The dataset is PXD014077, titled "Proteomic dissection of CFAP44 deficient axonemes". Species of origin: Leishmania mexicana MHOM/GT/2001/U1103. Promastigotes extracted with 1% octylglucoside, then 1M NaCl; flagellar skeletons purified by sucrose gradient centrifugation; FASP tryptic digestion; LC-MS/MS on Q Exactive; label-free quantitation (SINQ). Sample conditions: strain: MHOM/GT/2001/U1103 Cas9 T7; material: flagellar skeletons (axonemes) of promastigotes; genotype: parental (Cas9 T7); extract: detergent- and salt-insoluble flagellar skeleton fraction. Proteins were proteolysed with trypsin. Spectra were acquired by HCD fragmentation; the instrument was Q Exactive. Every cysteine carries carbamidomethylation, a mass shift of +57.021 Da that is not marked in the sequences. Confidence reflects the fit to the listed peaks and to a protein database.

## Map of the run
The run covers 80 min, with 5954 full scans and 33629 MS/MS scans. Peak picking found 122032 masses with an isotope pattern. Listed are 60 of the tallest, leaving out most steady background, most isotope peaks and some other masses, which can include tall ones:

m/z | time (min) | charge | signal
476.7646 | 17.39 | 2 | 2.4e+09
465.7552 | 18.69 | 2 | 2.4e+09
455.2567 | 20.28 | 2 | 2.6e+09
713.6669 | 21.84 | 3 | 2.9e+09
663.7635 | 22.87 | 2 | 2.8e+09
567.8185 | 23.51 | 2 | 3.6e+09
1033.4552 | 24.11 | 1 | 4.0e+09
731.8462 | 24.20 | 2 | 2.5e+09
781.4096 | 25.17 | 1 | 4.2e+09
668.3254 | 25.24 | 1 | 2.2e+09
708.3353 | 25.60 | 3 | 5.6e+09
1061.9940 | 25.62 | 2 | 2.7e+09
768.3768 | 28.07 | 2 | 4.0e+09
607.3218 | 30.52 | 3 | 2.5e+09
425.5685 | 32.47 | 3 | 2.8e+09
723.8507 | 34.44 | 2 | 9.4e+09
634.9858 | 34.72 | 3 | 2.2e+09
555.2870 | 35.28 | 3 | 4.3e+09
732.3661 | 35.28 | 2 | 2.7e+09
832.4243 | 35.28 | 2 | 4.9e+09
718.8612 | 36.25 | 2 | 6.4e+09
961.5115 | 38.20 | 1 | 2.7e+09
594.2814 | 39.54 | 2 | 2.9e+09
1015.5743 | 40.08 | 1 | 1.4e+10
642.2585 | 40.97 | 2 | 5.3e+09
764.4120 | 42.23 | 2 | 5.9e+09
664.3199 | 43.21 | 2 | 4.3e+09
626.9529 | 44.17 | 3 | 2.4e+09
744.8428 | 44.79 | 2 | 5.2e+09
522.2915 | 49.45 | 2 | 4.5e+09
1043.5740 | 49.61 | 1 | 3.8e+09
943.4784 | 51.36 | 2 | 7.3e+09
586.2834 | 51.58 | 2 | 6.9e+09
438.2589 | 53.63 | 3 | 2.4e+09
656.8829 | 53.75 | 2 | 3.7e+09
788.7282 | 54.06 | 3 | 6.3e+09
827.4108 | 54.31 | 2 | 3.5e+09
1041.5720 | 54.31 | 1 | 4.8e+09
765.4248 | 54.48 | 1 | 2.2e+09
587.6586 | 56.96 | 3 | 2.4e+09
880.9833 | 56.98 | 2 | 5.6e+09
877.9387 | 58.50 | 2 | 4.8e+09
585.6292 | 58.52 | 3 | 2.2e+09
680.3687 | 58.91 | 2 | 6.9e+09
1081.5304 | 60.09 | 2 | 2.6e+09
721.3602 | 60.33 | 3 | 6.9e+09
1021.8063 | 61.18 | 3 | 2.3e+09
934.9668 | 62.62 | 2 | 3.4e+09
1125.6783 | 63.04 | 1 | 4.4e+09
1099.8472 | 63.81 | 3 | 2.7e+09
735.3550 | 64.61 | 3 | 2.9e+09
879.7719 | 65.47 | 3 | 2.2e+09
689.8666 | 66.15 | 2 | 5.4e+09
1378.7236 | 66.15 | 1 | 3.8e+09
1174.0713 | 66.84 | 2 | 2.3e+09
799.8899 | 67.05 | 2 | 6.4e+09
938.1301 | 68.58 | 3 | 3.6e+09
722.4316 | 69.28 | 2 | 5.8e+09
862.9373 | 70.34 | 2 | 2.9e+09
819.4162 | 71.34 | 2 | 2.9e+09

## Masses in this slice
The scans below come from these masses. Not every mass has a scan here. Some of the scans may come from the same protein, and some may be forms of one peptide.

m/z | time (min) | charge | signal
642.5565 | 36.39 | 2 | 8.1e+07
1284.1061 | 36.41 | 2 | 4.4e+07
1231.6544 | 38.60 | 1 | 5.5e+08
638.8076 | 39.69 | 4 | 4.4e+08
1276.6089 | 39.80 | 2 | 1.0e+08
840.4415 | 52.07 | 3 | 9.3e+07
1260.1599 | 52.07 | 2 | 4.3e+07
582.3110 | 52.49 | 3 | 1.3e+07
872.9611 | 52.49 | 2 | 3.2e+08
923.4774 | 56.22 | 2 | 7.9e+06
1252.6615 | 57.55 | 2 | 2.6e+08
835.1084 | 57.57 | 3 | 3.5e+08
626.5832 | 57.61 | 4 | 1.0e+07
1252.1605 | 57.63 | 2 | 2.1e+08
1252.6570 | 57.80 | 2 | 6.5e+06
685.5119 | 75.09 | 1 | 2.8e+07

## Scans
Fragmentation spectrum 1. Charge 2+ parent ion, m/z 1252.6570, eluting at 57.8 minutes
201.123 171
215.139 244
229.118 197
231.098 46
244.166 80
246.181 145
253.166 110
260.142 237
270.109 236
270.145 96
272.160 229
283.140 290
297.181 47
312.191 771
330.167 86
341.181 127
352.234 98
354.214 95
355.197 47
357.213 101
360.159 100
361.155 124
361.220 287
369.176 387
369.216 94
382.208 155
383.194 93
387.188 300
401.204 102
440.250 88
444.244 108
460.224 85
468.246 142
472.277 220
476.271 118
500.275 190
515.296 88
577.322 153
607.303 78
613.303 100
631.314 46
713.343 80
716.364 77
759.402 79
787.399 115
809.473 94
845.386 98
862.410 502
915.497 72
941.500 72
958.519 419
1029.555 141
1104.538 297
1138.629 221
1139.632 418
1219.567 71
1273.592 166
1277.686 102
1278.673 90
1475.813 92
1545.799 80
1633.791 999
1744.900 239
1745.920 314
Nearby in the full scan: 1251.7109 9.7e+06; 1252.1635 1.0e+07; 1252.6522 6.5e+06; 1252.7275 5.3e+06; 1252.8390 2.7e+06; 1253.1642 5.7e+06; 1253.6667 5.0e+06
Best match: VETGIMKPGDVVTFAPANVTTEVK via the M+1 peak (confidence 99%)
Source protein: Elongation factor 1-alpha (LMXM_17_0080, E9ARD0)
Peaks accounted for:
201.123 171 a2
215.139 244 unassigned
229.118 197 b2
231.098 46 unassigned
244.166 80 unassigned
246.181 145 y2
253.166 110 unassigned
260.142 237 unassigned
270.109 236 int. PGD
270.145 96 unassigned
272.160 229 int. TGI
283.140 290 int. PAN
297.181 47 unassigned
312.191 771 unassigned
330.167 86 b3
341.181 127 unassigned
352.234 98 unassigned
354.214 95 unassigned
355.197 47 unassigned
357.213 101 y3-18
360.159 100 unassigned
361.155 124 unassigned
361.220 287 unassigned
369.176 387 b4-18
369.216 94 unassigned
382.208 155 int. PANV
383.194 93 unassigned
387.188 300 b4
401.204 102 int. ETGI
440.250 88 unassigned
444.244 108 unassigned
460.224 85 unassigned
468.246 142 int. PGDVV
472.277 220 a5
476.271 118 y4
500.275 190 b5
515.296 88 unassigned
577.322 153 y5
607.303 78 unassigned
613.303 100 b6-18
631.314 46 b6
713.343 80 unassigned
716.364 77 unassigned
759.402 79 b7
787.399 115 y15-17^2
809.473 94 unassigned
845.386 98 unassigned
862.410 502 unassigned
915.497 72 unassigned
941.500 72 y9-17
958.519 419 y9
1029.555 141 y10
1104.538 297 unassigned
1138.629 221 unassigned
1139.632 418 unassigned
1219.567 71 unassigned
1273.592 166 unassigned
1277.686 102 y12
1278.673 90 unassigned
1475.813 92 y14
1545.799 80 b15
1633.791 999 unassigned
1744.900 239 y17
1745.920 314 unassigned

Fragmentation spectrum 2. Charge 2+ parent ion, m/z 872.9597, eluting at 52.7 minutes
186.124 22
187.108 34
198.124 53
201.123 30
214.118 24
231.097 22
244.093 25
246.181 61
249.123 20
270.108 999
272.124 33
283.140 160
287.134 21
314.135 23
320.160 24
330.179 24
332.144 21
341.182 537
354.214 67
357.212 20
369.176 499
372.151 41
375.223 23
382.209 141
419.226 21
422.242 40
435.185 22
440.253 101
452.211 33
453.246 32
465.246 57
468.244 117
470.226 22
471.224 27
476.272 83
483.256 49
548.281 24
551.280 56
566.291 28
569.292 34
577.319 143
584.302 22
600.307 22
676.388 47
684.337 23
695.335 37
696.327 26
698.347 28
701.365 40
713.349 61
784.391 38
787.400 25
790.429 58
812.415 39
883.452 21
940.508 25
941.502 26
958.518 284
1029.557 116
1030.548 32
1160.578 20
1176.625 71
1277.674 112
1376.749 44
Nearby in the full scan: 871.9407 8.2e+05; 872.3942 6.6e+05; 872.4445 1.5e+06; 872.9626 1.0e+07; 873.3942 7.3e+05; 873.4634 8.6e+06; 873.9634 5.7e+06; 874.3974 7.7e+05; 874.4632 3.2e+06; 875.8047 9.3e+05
Best match: PGDVVTFAPANVTTEVK (confidence 99%)
Source protein: Elongation factor 1-alpha (LMXM_17_0080, E9ARD0)
Peaks accounted for:
186.124 22 int. NV-28
187.108 34 unassigned
198.124 53 unassigned
201.123 30 int. VT
214.118 24 int. NV
231.097 22 int. TE
244.093 25 unassigned
246.181 61 y2
249.123 20 int. TF
270.108 999 b3
272.124 33 int. GDV
283.140 160 int. PAN
287.134 21 unassigned
314.135 23 int. TTE-18
320.160 24 int. TFA
330.179 24 unassigned
332.144 21 int. TTE
341.182 537 a4
354.214 67 unassigned
357.212 20 y3-18
369.176 499 b4
372.151 41 unassigned
375.223 23 y3
382.209 141 int. PANV
419.226 21 int. VTFA
422.242 40 unassigned
435.185 22 unassigned
440.253 101 a5
452.211 33 unassigned
453.246 32 unassigned
465.246 57 unassigned
468.244 117 b5
470.226 22 unassigned
471.224 27 unassigned
476.272 83 y4
483.256 49 int. PANVT
548.281 24 unassigned
551.280 56 b6-18
566.291 28 unassigned
569.292 34 b6
577.319 143 y5
584.302 22 int. PANVTT
600.307 22 unassigned
676.388 47 y6
684.337 23 unassigned
695.335 37 unassigned
696.327 26 unassigned
698.347 28 b7-18
701.365 40 unassigned
713.349 61 unassigned
784.391 38 unassigned
787.400 25 b8
790.429 58 y7
812.415 39 unassigned
883.452 21 unassigned
940.508 25 y9-18
941.502 26 unassigned
958.518 284 y9
1029.557 116 y10
1030.548 32 unassigned
1160.578 20 unassigned
1176.625 71 y11
1277.674 112 y12
1376.749 44 y13

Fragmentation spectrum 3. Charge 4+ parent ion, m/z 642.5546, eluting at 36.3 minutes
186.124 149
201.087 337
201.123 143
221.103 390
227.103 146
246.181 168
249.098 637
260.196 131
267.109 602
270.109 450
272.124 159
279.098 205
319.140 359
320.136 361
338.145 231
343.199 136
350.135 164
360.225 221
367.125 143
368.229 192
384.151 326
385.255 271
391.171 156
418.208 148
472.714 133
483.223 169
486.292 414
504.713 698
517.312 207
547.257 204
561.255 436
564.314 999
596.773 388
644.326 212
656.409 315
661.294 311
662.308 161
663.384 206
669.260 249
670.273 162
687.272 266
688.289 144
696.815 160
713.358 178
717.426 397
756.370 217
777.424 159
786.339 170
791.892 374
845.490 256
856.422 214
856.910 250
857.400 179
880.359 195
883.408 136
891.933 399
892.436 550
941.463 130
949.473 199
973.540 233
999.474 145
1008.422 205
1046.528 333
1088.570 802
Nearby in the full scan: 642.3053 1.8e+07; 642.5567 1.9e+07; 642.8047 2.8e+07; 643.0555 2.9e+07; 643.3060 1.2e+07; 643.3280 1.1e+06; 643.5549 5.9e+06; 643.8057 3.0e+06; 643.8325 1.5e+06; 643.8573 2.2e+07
Best match: SIEM(ox)HHEQLAEAQPGDNVGFNVK via the M+1 peak (confidence 95%); or SIEM(ox)HHEQLAEAQ(deam)PGDNVGFNVK (confidence 5%)
The extra dalton could be deamidation or an isotope peak.
Source protein: Elongation factor 1-alpha (LMXM_17_0080, E9ARD0)
Peaks accounted for, taking the likeliest candidate:
186.124 149 unassigned
201.087 337 unassigned
201.123 143 b2
221.103 390 unassigned
227.103 146 unassigned
246.181 168 y2
249.098 637 unassigned
260.196 131 unassigned
267.109 602 unassigned
270.109 450 int. PGD
272.124 159 int. AEA
279.098 205 unassigned
319.140 359 int. GFN
320.136 361 unassigned
338.145 231 unassigned
343.199 136 y3-17
350.135 164 unassigned
360.225 221 y3
367.125 143 unassigned
368.229 192 unassigned
384.151 326 int. PGDN
385.255 271 unassigned
391.171 156 unassigned
418.208 148 int. NVGF
472.714 133 unassigned
483.223 169 int. PGDNV
486.292 414 unassigned
504.713 698 b8^2
517.312 207 unassigned
547.257 204 unassigned
561.255 436 b9^2
564.314 999 y5
596.773 388 b10^2
644.326 212 unassigned
656.409 315 unassigned
661.294 311 b11^2
662.308 161 unassigned
663.384 206 y6
669.260 249 unassigned
670.273 162 unassigned
687.272 266 unassigned
688.289 144 unassigned
696.815 160 b12^2
713.358 178 unassigned
717.426 397 unassigned
756.370 217 unassigned
777.424 159 y7
786.339 170 unassigned
791.892 374 unassigned
845.490 256 unassigned
856.422 214 unassigned
856.910 250 unassigned
857.400 179 unassigned
880.359 195 b7
883.408 136 unassigned
891.933 399 unassigned
892.436 550 unassigned
941.463 130 unassigned
949.473 199 y9
973.540 233 unassigned
999.474 145 unassigned
1008.422 205 b8
1046.528 333 y10
1088.570 802 unassigned

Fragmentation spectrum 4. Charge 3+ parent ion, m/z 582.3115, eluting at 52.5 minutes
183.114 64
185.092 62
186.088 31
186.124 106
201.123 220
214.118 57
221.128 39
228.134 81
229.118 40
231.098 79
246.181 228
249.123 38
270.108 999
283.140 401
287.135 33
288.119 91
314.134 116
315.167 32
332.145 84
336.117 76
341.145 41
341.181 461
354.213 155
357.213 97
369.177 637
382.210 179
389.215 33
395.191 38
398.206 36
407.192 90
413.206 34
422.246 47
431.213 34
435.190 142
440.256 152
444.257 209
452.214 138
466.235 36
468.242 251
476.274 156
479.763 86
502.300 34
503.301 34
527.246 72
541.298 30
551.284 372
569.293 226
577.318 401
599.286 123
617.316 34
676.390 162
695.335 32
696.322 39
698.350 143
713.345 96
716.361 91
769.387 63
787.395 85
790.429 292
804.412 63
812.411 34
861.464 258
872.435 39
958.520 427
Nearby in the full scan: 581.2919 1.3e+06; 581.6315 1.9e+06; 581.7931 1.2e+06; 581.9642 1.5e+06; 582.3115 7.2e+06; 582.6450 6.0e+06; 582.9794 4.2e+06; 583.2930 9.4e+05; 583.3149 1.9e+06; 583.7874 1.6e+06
Same neutral mass as scan 2, in a different charge state and at about the same time. The peaks in common include that scan's b6, b8, y2, y4, y5, y6, y7 and y9.
Best match: PGDVVTFAPANVTTEVK (confidence 99%)
Source protein: Elongation factor 1-alpha (LMXM_17_0080, E9ARD0)
Peaks accounted for:
183.114 64 int. VT-18
185.092 62 unassigned
186.088 31 int. AN
186.124 106 int. NV-28
201.123 220 int. VT
214.118 57 int. NV
221.128 39 int. TF-28
228.134 81 unassigned
229.118 40 int. EV
231.098 79 int. TE
246.181 228 y2
249.123 38 int. TF
270.108 999 b3
283.140 401 int. PAN
287.135 33 unassigned
288.119 91 unassigned
314.134 116 int. TTE-18
315.167 32 int. NVT
332.145 84 int. TTE
336.117 76 unassigned
341.145 41 unassigned
341.181 461 a4
354.213 155 unassigned
357.213 97 y3-18
369.177 637 b4
382.210 179 int. PANV
389.215 33 unassigned
395.191 38 unassigned
398.206 36 unassigned
407.192 90 unassigned
413.206 34 unassigned
422.246 47 unassigned
431.213 34 int. VTTE
435.190 142 unassigned
440.256 152 unassigned
444.257 209 unassigned
452.214 138 unassigned
466.235 36 unassigned
468.242 251 b5
476.274 156 y4
479.763 86 y9^2
502.300 34 unassigned
503.301 34 unassigned
527.246 72 unassigned
541.298 30 a6
551.284 372 b6-18
569.293 226 b6
577.318 401 y5
599.286 123 unassigned
617.316 34 unassigned
676.390 162 y6
695.335 32 unassigned
696.322 39 unassigned
698.350 143 b7-18
713.345 96 unassigned
716.361 91 b7
769.387 63 b8-18
787.395 85 b8
790.429 292 y7
804.412 63 unassigned
812.411 34 unassigned
861.464 258 y8
872.435 39 unassigned
958.520 427 y9

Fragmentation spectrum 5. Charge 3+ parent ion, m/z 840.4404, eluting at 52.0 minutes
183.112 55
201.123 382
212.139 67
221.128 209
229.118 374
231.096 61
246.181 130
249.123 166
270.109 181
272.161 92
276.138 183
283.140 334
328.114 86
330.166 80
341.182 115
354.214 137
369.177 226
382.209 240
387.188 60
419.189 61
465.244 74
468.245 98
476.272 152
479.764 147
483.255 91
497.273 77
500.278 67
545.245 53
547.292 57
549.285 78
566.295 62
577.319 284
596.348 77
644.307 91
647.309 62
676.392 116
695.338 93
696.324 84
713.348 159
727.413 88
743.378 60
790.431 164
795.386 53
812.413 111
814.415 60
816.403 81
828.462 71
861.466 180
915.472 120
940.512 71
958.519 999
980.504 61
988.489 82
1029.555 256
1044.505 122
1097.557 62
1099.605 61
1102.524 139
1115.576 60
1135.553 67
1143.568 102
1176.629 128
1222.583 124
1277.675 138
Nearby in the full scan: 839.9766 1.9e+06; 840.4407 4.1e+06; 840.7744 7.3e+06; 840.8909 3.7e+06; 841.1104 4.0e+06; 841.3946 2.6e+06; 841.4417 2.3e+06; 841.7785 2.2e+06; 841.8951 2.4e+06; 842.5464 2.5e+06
Compared with scan 4, the neutral mass is about 774.39 Da heavier. The peaks in common include scan 4's y2, y4, y5, y6, y7, y8, y9 and y9^2. Moved by the same mass: scan 4's b3 to 1044.505 (b10 here), b4 to 1143.568 (b11 here).
Best match: VETGIM(ox)KPGDVVTFAPANVTTEVK (confidence 99%)
Source protein: Elongation factor 1-alpha (LMXM_17_0080, E9ARD0)
Peaks accounted for:
183.112 55 unassigned
201.123 382 a2
212.139 67 unassigned
221.128 209 int. TF-28
229.118 374 b2
231.096 61 int. ET
246.181 130 y2
249.123 166 int. TF
270.109 181 int. PGD
272.161 92 int. TGI
276.138 183 int. M(ox)K
283.140 334 int. PAN
328.114 86 unassigned
330.166 80 b3
341.182 115 unassigned
354.214 137 unassigned
369.177 226 b4-18
382.209 240 int. PANV
387.188 60 b4
419.189 61 unassigned
465.244 74 b9^2
468.245 98 int. PGDVV
476.272 152 y4
479.764 147 y9^2
483.255 91 int. PANVT
497.273 77 unassigned
500.278 67 b5
545.245 53 unassigned
547.292 57 unassigned
549.285 78 unassigned
566.295 62 unassigned
577.319 284 y5
596.348 77 unassigned
644.307 91 unassigned
647.309 62 b6
676.392 116 y6
695.338 93 unassigned
696.324 84 unassigned
713.348 159 unassigned
727.413 88 unassigned
743.378 60 unassigned
790.431 164 y7
795.386 53 unassigned
812.413 111 unassigned
814.415 60 unassigned
816.403 81 unassigned
828.462 71 unassigned
861.466 180 y8
915.472 120 unassigned
940.512 71 y9-18
958.519 999 y9
980.504 61 b10-64
988.489 82 unassigned
1029.555 256 y10
1044.505 122 b10
1097.557 62 unassigned
1099.605 61 unassigned
1102.524 139 unassigned
1115.576 60 a11
1135.553 67 unassigned
1143.568 102 b11
1176.629 128 y11
1222.583 124 unassigned
1277.675 138 y12

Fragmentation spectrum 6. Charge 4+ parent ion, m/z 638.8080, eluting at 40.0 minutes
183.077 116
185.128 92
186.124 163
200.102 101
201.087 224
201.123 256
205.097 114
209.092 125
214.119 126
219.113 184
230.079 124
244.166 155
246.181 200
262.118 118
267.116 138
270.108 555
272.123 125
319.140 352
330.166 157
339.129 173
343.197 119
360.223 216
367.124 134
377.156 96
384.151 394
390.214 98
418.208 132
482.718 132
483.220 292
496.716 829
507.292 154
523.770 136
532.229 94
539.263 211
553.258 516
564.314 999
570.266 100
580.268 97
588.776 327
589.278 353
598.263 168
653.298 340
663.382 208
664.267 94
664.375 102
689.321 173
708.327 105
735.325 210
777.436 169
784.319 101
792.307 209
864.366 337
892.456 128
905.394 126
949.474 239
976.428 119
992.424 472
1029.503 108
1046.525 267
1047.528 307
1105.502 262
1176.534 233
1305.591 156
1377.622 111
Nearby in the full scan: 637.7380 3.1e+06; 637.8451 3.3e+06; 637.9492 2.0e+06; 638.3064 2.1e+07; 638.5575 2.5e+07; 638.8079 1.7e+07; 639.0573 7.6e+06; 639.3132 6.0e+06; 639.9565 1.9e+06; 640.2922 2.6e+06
Best match: SIEMHHEQLAEAQPGDNVGFNVK via the M+2 peak (confidence 98%)
Source protein: Elongation factor 1-alpha (LMXM_17_0080, E9ARD0)
Peaks accounted for:
183.077 116 int. AE-18
185.128 92 int. LA
186.124 163 int. NV-28
200.102 101 int. AQ
201.087 224 int. AE
201.123 256 b2
205.097 114 int. GF
209.092 125 unassigned
214.119 126 int. NV
219.113 184 unassigned
230.079 124 int. DN
244.166 155 unassigned
246.181 200 y2
262.118 118 int. FN
267.116 138 unassigned
270.108 555 int. PGD
272.123 125 int. AEA
319.140 352 int. GFN
330.166 157 b3
339.129 173 unassigned
343.197 119 y3-17
360.223 216 y3
367.124 134 unassigned
377.156 96 unassigned
384.151 394 int. PGDN
390.214 98 unassigned
418.208 132 int. NVGF
482.718 132 unassigned
483.220 292 int. PGDNV
496.716 829 b8^2
507.292 154 y4
523.770 136 y10^2
532.229 94 int. HHEQ
539.263 211 unassigned
553.258 516 b9^2
564.314 999 y5
570.266 100 a5
580.268 97 b10-17^2
588.776 327 b10^2
589.278 353 b10^2 M+1
598.263 168 b5
653.298 340 b11^2
663.382 208 y6
664.267 94 unassigned
664.375 102 unassigned
689.321 173 unassigned
708.327 105 unassigned
735.325 210 b6
777.436 169 unassigned
784.319 101 unassigned
792.307 209 unassigned
864.366 337 b7
892.456 128 y8
905.394 126 unassigned
949.474 239 y9
976.428 119 unassigned
992.424 472 b8
1029.503 108 y10-17
1046.525 267 y10
1047.528 307 y10 M+1
1105.502 262 b9
1176.534 233 unassigned
1305.591 156 b11
1377.622 111 unassigned

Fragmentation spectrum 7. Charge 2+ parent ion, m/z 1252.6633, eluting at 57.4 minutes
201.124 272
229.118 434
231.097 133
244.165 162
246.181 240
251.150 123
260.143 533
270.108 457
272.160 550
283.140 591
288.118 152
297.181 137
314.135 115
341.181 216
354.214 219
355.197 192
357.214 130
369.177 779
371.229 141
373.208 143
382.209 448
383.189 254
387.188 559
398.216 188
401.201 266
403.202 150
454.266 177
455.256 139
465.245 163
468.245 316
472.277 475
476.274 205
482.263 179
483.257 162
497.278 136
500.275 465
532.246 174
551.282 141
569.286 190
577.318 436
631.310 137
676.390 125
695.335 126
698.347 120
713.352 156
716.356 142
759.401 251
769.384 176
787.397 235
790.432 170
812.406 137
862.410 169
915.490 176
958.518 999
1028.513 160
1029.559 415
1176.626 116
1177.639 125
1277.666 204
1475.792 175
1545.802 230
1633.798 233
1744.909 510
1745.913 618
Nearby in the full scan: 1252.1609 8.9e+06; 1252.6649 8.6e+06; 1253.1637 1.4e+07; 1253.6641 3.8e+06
Best match: VETGIMKPGDVVTFAPANVTTEVK via the M+1 peak (confidence 99%)
Source protein: Elongation factor 1-alpha (LMXM_17_0080, E9ARD0)
Peaks accounted for:
201.124 272 a2
229.118 434 b2
231.097 133 int. ET
244.165 162 unassigned
246.181 240 y2
251.150 123 unassigned
260.143 533 int. MK
270.108 457 int. PGD
272.160 550 int. TGI
283.140 591 int. PAN
288.118 152 int. ETG
297.181 137 unassigned
314.135 115 unassigned
341.181 216 unassigned
354.214 219 unassigned
355.197 192 unassigned
357.214 130 y3-18
369.177 779 b4-18
371.229 141 unassigned
373.208 143 unassigned
382.209 448 int. PANV
383.189 254 unassigned
387.188 559 b4
398.216 188 unassigned
401.201 266 int. ETGI
403.202 150 int. TGIM
454.266 177 unassigned
455.256 139 unassigned
465.245 163 unassigned
468.245 316 int. PGDVV
472.277 475 a5
476.274 205 y4
482.263 179 b5-18
483.257 162 int. PANVT
497.278 136 unassigned
500.275 465 b5
532.246 174 unassigned
551.282 141 unassigned
569.286 190 unassigned
577.318 436 y5
631.310 137 b6
676.390 125 y6
695.335 126 unassigned
698.347 120 unassigned
713.352 156 unassigned
716.356 142 unassigned
759.401 251 b7
769.384 176 unassigned
787.397 235 y15-17^2
790.432 170 y7
812.406 137 unassigned
862.410 169 unassigned
915.490 176 unassigned
958.518 999 y9
1028.513 160 b10
1029.559 415 y10
1176.626 116 y11
1177.639 125 y11 M+1
1277.666 204 y12
1475.792 175 y14
1545.802 230 b15
1633.798 233 unassigned
1744.909 510 y17
1745.913 618 y17 M+1

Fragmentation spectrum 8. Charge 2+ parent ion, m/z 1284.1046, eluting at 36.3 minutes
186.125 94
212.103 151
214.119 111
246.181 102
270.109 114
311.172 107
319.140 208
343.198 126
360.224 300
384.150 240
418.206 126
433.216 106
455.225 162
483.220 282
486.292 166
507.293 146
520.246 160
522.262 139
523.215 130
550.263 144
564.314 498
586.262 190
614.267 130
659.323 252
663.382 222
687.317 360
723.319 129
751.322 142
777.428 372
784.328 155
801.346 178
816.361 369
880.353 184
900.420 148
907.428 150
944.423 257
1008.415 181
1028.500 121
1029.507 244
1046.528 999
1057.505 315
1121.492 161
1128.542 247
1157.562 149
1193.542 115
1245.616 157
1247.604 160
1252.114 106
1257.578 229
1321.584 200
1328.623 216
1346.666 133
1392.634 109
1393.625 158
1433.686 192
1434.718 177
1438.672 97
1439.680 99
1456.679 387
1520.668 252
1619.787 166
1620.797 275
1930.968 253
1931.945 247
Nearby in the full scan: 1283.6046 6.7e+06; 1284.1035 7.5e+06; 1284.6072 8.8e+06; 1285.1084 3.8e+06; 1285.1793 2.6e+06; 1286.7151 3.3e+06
Best match: SIEM(ox)HHEQLAEAQPGDNVGFNVK via the M+1 peak (confidence 99%)
Source protein: Elongation factor 1-alpha (LMXM_17_0080, E9ARD0)
Peaks accounted for:
186.125 94 unassigned
212.103 151 unassigned
214.119 111 unassigned
246.181 102 y2
270.109 114 int. PGD
311.172 107 unassigned
319.140 208 int. GFN
343.198 126 y3-17
360.224 300 y3
384.150 240 int. PGDN
418.206 126 int. NVGF
433.216 106 unassigned
455.225 162 unassigned
483.220 282 int. PGDNV
486.292 166 unassigned
507.293 146 y4
520.246 160 unassigned
522.262 139 unassigned
523.215 130 unassigned
550.263 144 b5-64
564.314 498 y5
586.262 190 a5
614.267 130 b5
659.323 252 unassigned
663.382 222 y6
687.317 360 b6-64
723.319 129 a6
751.322 142 b6
777.428 372 y7
784.328 155 unassigned
801.346 178 unassigned
816.361 369 b7-64
880.353 184 b7
900.420 148 unassigned
907.428 150 unassigned
944.423 257 b8-64
1008.415 181 b8
1028.500 121 y10-18
1029.507 244 y10-17
1046.528 999 y10
1057.505 315 b9-64
1121.492 161 b9
1128.542 247 b10-64
1157.562 149 y11-17
1193.542 115 unassigned
1245.616 157 y12
1247.604 160 unassigned
1252.114 106 unassigned
1257.578 229 b11-64
1321.584 200 b11
1328.623 216 b12-64
1346.666 133 unassigned
1392.634 109 b12
1393.625 158 b12 M+1
1433.686 192 unassigned
1434.718 177 unassigned
1438.672 97 unassigned
1439.680 99 unassigned
1456.679 387 b13-64
1520.668 252 b13
1619.787 166 unassigned
1620.797 275 unassigned
1930.968 253 unassigned
1931.945 247 unassigned

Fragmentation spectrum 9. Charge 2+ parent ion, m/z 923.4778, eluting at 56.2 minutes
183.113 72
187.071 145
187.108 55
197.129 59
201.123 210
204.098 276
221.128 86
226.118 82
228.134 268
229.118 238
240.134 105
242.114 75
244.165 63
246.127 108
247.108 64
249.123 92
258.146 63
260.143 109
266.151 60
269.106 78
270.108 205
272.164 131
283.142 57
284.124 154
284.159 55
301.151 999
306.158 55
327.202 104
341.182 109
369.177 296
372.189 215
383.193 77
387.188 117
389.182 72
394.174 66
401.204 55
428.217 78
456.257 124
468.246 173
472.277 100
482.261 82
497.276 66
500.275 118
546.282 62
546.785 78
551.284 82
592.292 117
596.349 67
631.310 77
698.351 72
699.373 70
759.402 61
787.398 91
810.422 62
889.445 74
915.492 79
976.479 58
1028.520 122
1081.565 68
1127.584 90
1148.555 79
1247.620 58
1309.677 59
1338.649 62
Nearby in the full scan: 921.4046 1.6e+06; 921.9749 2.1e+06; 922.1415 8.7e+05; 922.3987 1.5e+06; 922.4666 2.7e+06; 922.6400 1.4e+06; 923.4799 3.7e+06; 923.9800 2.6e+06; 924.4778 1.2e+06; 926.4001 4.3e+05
Against scan 5, this peptide measures about 673.36 Da lighter. Shared peaks include scan 5's b2, b4 and b5.
Best match: VETGIMKPGDVVTFAPAN (confidence 99%)
Source protein: Elongation factor 1-alpha (LMXM_17_0080, E9ARD0)
Peaks accounted for:
183.113 72 unassigned
187.071 145 y2-17
187.108 55 unassigned
197.129 59 unassigned
201.123 210 a2
204.098 276 y2
221.128 86 int. TF-28
226.118 82 unassigned
228.134 268 unassigned
229.118 238 b2
240.134 105 int. APA
242.114 75 unassigned
244.165 63 unassigned
246.127 108 unassigned
247.108 64 unassigned
249.123 92 int. TF
258.146 63 unassigned
260.143 109 int. MK
266.151 60 unassigned
269.106 78 unassigned
270.108 205 int. PGD
272.164 131 unassigned
283.142 57 y3-18
284.124 154 y3-17
284.159 55 unassigned
301.151 999 y3
306.158 55 unassigned
327.202 104 unassigned
341.182 109 unassigned
369.177 296 b4-18
372.189 215 y4
383.193 77 unassigned
387.188 117 b4
389.182 72 unassigned
394.174 66 unassigned
401.204 55 int. ETGI
428.217 78 unassigned
456.257 124 unassigned
468.246 173 int. PGDVV
472.277 100 a5
482.261 82 b5-18
497.276 66 unassigned
500.275 118 b5
546.282 62 unassigned
546.785 78 unassigned
551.284 82 unassigned
592.292 117 unassigned
596.349 67 unassigned
631.310 77 b6
698.351 72 unassigned
699.373 70 unassigned
759.402 61 b7
787.398 91 unassigned
810.422 62 unassigned
889.445 74 unassigned
915.492 79 unassigned
976.479 58 unassigned
1028.520 122 b10
1081.565 68 unassigned
1127.584 90 b11
1148.555 79 unassigned
1247.620 58 unassigned
1309.677 59 b13-18
1338.649 62 unassigned

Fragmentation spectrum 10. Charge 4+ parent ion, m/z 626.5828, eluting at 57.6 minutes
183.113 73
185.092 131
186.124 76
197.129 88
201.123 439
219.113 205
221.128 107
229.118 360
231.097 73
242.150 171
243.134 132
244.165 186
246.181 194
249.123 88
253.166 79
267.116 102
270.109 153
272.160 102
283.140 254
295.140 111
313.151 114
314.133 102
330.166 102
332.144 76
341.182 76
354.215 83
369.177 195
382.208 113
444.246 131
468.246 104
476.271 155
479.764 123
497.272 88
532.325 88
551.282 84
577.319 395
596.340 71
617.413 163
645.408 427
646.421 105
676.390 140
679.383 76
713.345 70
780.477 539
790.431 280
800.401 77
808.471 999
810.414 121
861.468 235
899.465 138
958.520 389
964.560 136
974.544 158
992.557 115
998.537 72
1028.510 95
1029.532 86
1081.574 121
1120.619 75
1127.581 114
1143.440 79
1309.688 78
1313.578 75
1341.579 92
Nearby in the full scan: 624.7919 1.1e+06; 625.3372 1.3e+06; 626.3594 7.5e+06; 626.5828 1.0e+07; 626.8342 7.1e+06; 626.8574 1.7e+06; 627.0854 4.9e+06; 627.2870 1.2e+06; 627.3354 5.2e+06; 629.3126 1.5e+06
Compared with scan 5, this peptide measures about 16.00 Da lighter. The peaks in common include scan 5's y2, y4, y5, y6, y7, y8, y9 and y9^2. Moved by the same mass: scan 5's b10 to 1028.510, b11 to 1127.581.
Best match: VETGIMKPGDVVTFAPANVTTEVK (confidence 90%)
Source protein: Elongation factor 1-alpha (LMXM_17_0080, E9ARD0)
Peaks accounted for:
183.113 73 unassigned
185.092 131 unassigned
186.124 76 unassigned
197.129 88 unassigned
201.123 439 a2
219.113 205 unassigned
221.128 107 unassigned
229.118 360 b2
231.097 73 unassigned
242.150 171 unassigned
243.134 132 unassigned
244.165 186 unassigned
246.181 194 y2
249.123 88 unassigned
253.166 79 unassigned
267.116 102 unassigned
270.109 153 int. PGD
272.160 102 int. TGI
283.140 254 int. PAN
295.140 111 unassigned
313.151 114 unassigned
314.133 102 int. TTE-18
330.166 102 b3
332.144 76 int. TTE
341.182 76 unassigned
354.215 83 unassigned
369.177 195 b4-18
382.208 113 int. PANV
444.246 131 unassigned
468.246 104 int. PGDVV
476.271 155 y4
479.764 123 y9^2
497.272 88 unassigned
532.325 88 unassigned
551.282 84 unassigned
577.319 395 y5
596.340 71 unassigned
617.413 163 unassigned
645.408 427 unassigned
646.421 105 unassigned
676.390 140 y6
679.383 76 unassigned
713.345 70 unassigned
780.477 539 unassigned
790.431 280 y7
800.401 77 unassigned
808.471 999 unassigned
810.414 121 unassigned
861.468 235 y8
899.465 138 unassigned
958.520 389 y9
964.560 136 unassigned
974.544 158 unassigned
992.557 115 unassigned
998.537 72 unassigned
1028.510 95 b10
1029.532 86 unassigned
1081.574 121 unassigned
1120.619 75 unassigned
1127.581 114 b11
1143.440 79 unassigned
1309.688 78 b13-18
1313.578 75 unassigned
1341.579 92 unassigned
Apparently also in the isolation window: IRVYLYPSQI/2 at m/z 626.36, with y4 444.246, b4 532.325, b5 645.408, b6 808.471, b8 992.557, b9 1120.619

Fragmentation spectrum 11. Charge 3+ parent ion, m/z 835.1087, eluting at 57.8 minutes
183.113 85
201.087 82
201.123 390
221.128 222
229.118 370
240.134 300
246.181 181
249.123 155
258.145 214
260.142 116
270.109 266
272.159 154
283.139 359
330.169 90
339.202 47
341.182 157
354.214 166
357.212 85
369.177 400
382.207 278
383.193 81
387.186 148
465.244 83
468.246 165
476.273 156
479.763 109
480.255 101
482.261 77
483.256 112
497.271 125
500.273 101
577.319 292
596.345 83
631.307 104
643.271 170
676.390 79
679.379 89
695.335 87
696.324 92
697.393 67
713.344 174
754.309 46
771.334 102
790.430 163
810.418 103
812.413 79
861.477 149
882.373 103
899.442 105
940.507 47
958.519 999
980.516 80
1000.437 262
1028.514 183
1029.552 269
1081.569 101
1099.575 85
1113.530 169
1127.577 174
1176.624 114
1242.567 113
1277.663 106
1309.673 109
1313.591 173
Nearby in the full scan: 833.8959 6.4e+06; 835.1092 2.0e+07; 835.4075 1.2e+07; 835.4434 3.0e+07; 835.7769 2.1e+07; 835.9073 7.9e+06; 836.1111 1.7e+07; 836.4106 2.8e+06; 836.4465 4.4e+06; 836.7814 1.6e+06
Same neutral mass as scan 10, at another charge and at about the same time. The peaks in common include that scan's y2, y4, y5, y6, y7, y8, y9 and y9^2.
Best match: VETGIMKPGDVVTFAPANVTTEVK (confidence 99%)
Source protein: Elongation factor 1-alpha (LMXM_17_0080, E9ARD0)
Peaks accounted for:
183.113 85 unassigned
201.087 82 unassigned
201.123 390 a2
221.128 222 int. TF-28
229.118 370 b2
240.134 300 int. APA
246.181 181 y2
249.123 155 int. TF
258.145 214 unassigned
260.142 116 int. MK
270.109 266 int. PGD
272.159 154 int. TGI
283.139 359 int. PAN
330.169 90 b3
339.202 47 unassigned
341.182 157 unassigned
354.214 166 unassigned
357.212 85 y3-18
369.177 400 b4-18
382.207 278 int. PANV
383.193 81 unassigned
387.186 148 b4
465.244 83 unassigned
468.246 165 int. PGDVV
476.273 156 y4
479.763 109 y9^2
480.255 101 unassigned
482.261 77 b5-18
483.256 112 int. PANVT
497.271 125 unassigned
500.273 101 b5
577.319 292 y5
596.345 83 unassigned
631.307 104 b6
643.271 170 unassigned
676.390 79 y6
679.379 89 unassigned
695.335 87 unassigned
696.324 92 unassigned
697.393 67 unassigned
713.344 174 unassigned
754.309 46 unassigned
771.334 102 unassigned
790.430 163 y7
810.418 103 unassigned
812.413 79 unassigned
861.477 149 y8
882.373 103 unassigned
899.442 105 unassigned
940.507 47 y9-18
958.519 999 y9
980.516 80 unassigned
1000.437 262 unassigned
1028.514 183 b10
1029.552 269 y10
1081.569 101 unassigned
1099.575 85 a11
1113.530 169 unassigned
1127.577 174 b11
1176.624 114 y11
1242.567 113 unassigned
1277.663 106 y12
1309.673 109 b13-18
1313.591 173 unassigned

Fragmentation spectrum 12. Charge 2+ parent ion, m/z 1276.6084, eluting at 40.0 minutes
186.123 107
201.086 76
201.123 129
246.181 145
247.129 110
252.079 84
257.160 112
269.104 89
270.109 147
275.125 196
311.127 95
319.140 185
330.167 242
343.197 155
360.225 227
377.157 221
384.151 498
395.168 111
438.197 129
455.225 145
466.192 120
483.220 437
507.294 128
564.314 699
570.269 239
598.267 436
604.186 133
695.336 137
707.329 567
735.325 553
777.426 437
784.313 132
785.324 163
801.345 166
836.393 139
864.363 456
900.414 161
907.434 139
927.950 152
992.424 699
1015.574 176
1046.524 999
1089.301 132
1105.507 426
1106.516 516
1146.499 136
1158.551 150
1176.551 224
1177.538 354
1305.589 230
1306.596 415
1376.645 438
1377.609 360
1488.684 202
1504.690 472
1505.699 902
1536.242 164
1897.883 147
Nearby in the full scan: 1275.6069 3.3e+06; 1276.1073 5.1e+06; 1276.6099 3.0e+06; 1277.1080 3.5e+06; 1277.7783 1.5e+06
Best match: SIEMHHEQLAEAQPGDNVGFNVK via the M+2 peak (confidence 99%)
Source protein: Elongation factor 1-alpha (LMXM_17_0080, E9ARD0)
Peaks accounted for:
186.123 107 unassigned
201.086 76 int. AE
201.123 129 b2
246.181 145 y2
247.129 110 int. HH-28
252.079 84 unassigned
257.160 112 unassigned
269.104 89 unassigned
270.109 147 int. PGD
275.125 196 int. HH
311.127 95 unassigned
319.140 185 int. GFN
330.167 242 b3
343.197 155 y3-17
360.225 227 y3
377.157 221 int. HEQ-18
384.151 498 int. PGDN
395.168 111 int. HEQ
438.197 129 unassigned
455.225 145 unassigned
466.192 120 unassigned
483.220 437 int. PGDNV
507.294 128 y4
564.314 699 y5
570.269 239 a5
598.267 436 b5
604.186 133 unassigned
695.336 137 unassigned
707.329 567 a6
735.325 553 b6
777.426 437 y7
784.313 132 unassigned
785.324 163 unassigned
801.345 166 unassigned
836.393 139 unassigned
864.363 456 b7
900.414 161 unassigned
907.434 139 unassigned
927.950 152 unassigned
992.424 699 b8
1015.574 176 unassigned
1046.524 999 y10
1089.301 132 unassigned
1105.507 426 b9
1106.516 516 b9 M+1
1146.499 136 unassigned
1158.551 150 b10-18
1176.551 224 b10
1177.538 354 unassigned
1305.589 230 b11
1306.596 415 b11 M+1
1376.645 438 b12
1377.609 360 unassigned
1488.684 202 unassigned
1504.690 472 b13
1505.699 902 b13 M+1
1536.242 164 unassigned
1897.883 147 unassigned

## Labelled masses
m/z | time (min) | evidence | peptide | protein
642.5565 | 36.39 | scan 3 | SIEM(ox)HHEQLAEAQPGDNVGFNVK via the M+1 peak | Elongation factor 1-alpha (E9ARD0)
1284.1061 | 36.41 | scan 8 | SIEM(ox)HHEQLAEAQPGDNVGFNVK via the M+1 peak | Elongation factor 1-alpha (E9ARD0)
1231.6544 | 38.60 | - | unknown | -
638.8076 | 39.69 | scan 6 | SIEMHHEQLAEAQPGDNVGFNVK via the M+2 peak | Elongation factor 1-alpha (E9ARD0)
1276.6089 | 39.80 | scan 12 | SIEMHHEQLAEAQPGDNVGFNVK via the M+2 peak | Elongation factor 1-alpha (E9ARD0)
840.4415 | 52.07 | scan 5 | VETGIM(ox)KPGDVVTFAPANVTTEVK | Elongation factor 1-alpha (E9ARD0)
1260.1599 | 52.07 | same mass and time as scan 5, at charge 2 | VETGIM(ox)KPGDVVTFAPANVTTEVK | Elongation factor 1-alpha (E9ARD0)
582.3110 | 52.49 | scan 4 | PGDVVTFAPANVTTEVK | Elongation factor 1-alpha (E9ARD0)
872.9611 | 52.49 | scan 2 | PGDVVTFAPANVTTEVK | Elongation factor 1-alpha (E9ARD0)
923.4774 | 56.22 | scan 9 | VETGIMKPGDVVTFAPAN | Elongation factor 1-alpha (E9ARD0)
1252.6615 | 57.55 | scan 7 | VETGIMKPGDVVTFAPANVTTEVK via the M+1 peak | Elongation factor 1-alpha (E9ARD0)
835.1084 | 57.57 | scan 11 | VETGIMKPGDVVTFAPANVTTEVK | Elongation factor 1-alpha (E9ARD0)
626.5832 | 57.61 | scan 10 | VETGIMKPGDVVTFAPANVTTEVK | Elongation factor 1-alpha (E9ARD0)
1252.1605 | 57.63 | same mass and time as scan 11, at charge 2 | VETGIMKPGDVVTFAPANVTTEVK | Elongation factor 1-alpha (E9ARD0)
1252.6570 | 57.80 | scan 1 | VETGIMKPGDVVTFAPANVTTEVK via the M+1 peak | Elongation factor 1-alpha (E9ARD0)
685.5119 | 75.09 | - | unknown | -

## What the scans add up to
- Scans 1, 2, 3, 4, 5, 6, 7, 8, 9, 10, 11 and 12: 4 peptides of Elongation factor 1-alpha (LMXM_17_0080, E9ARD0). These scans cover residues 255-301 of its 449 residues.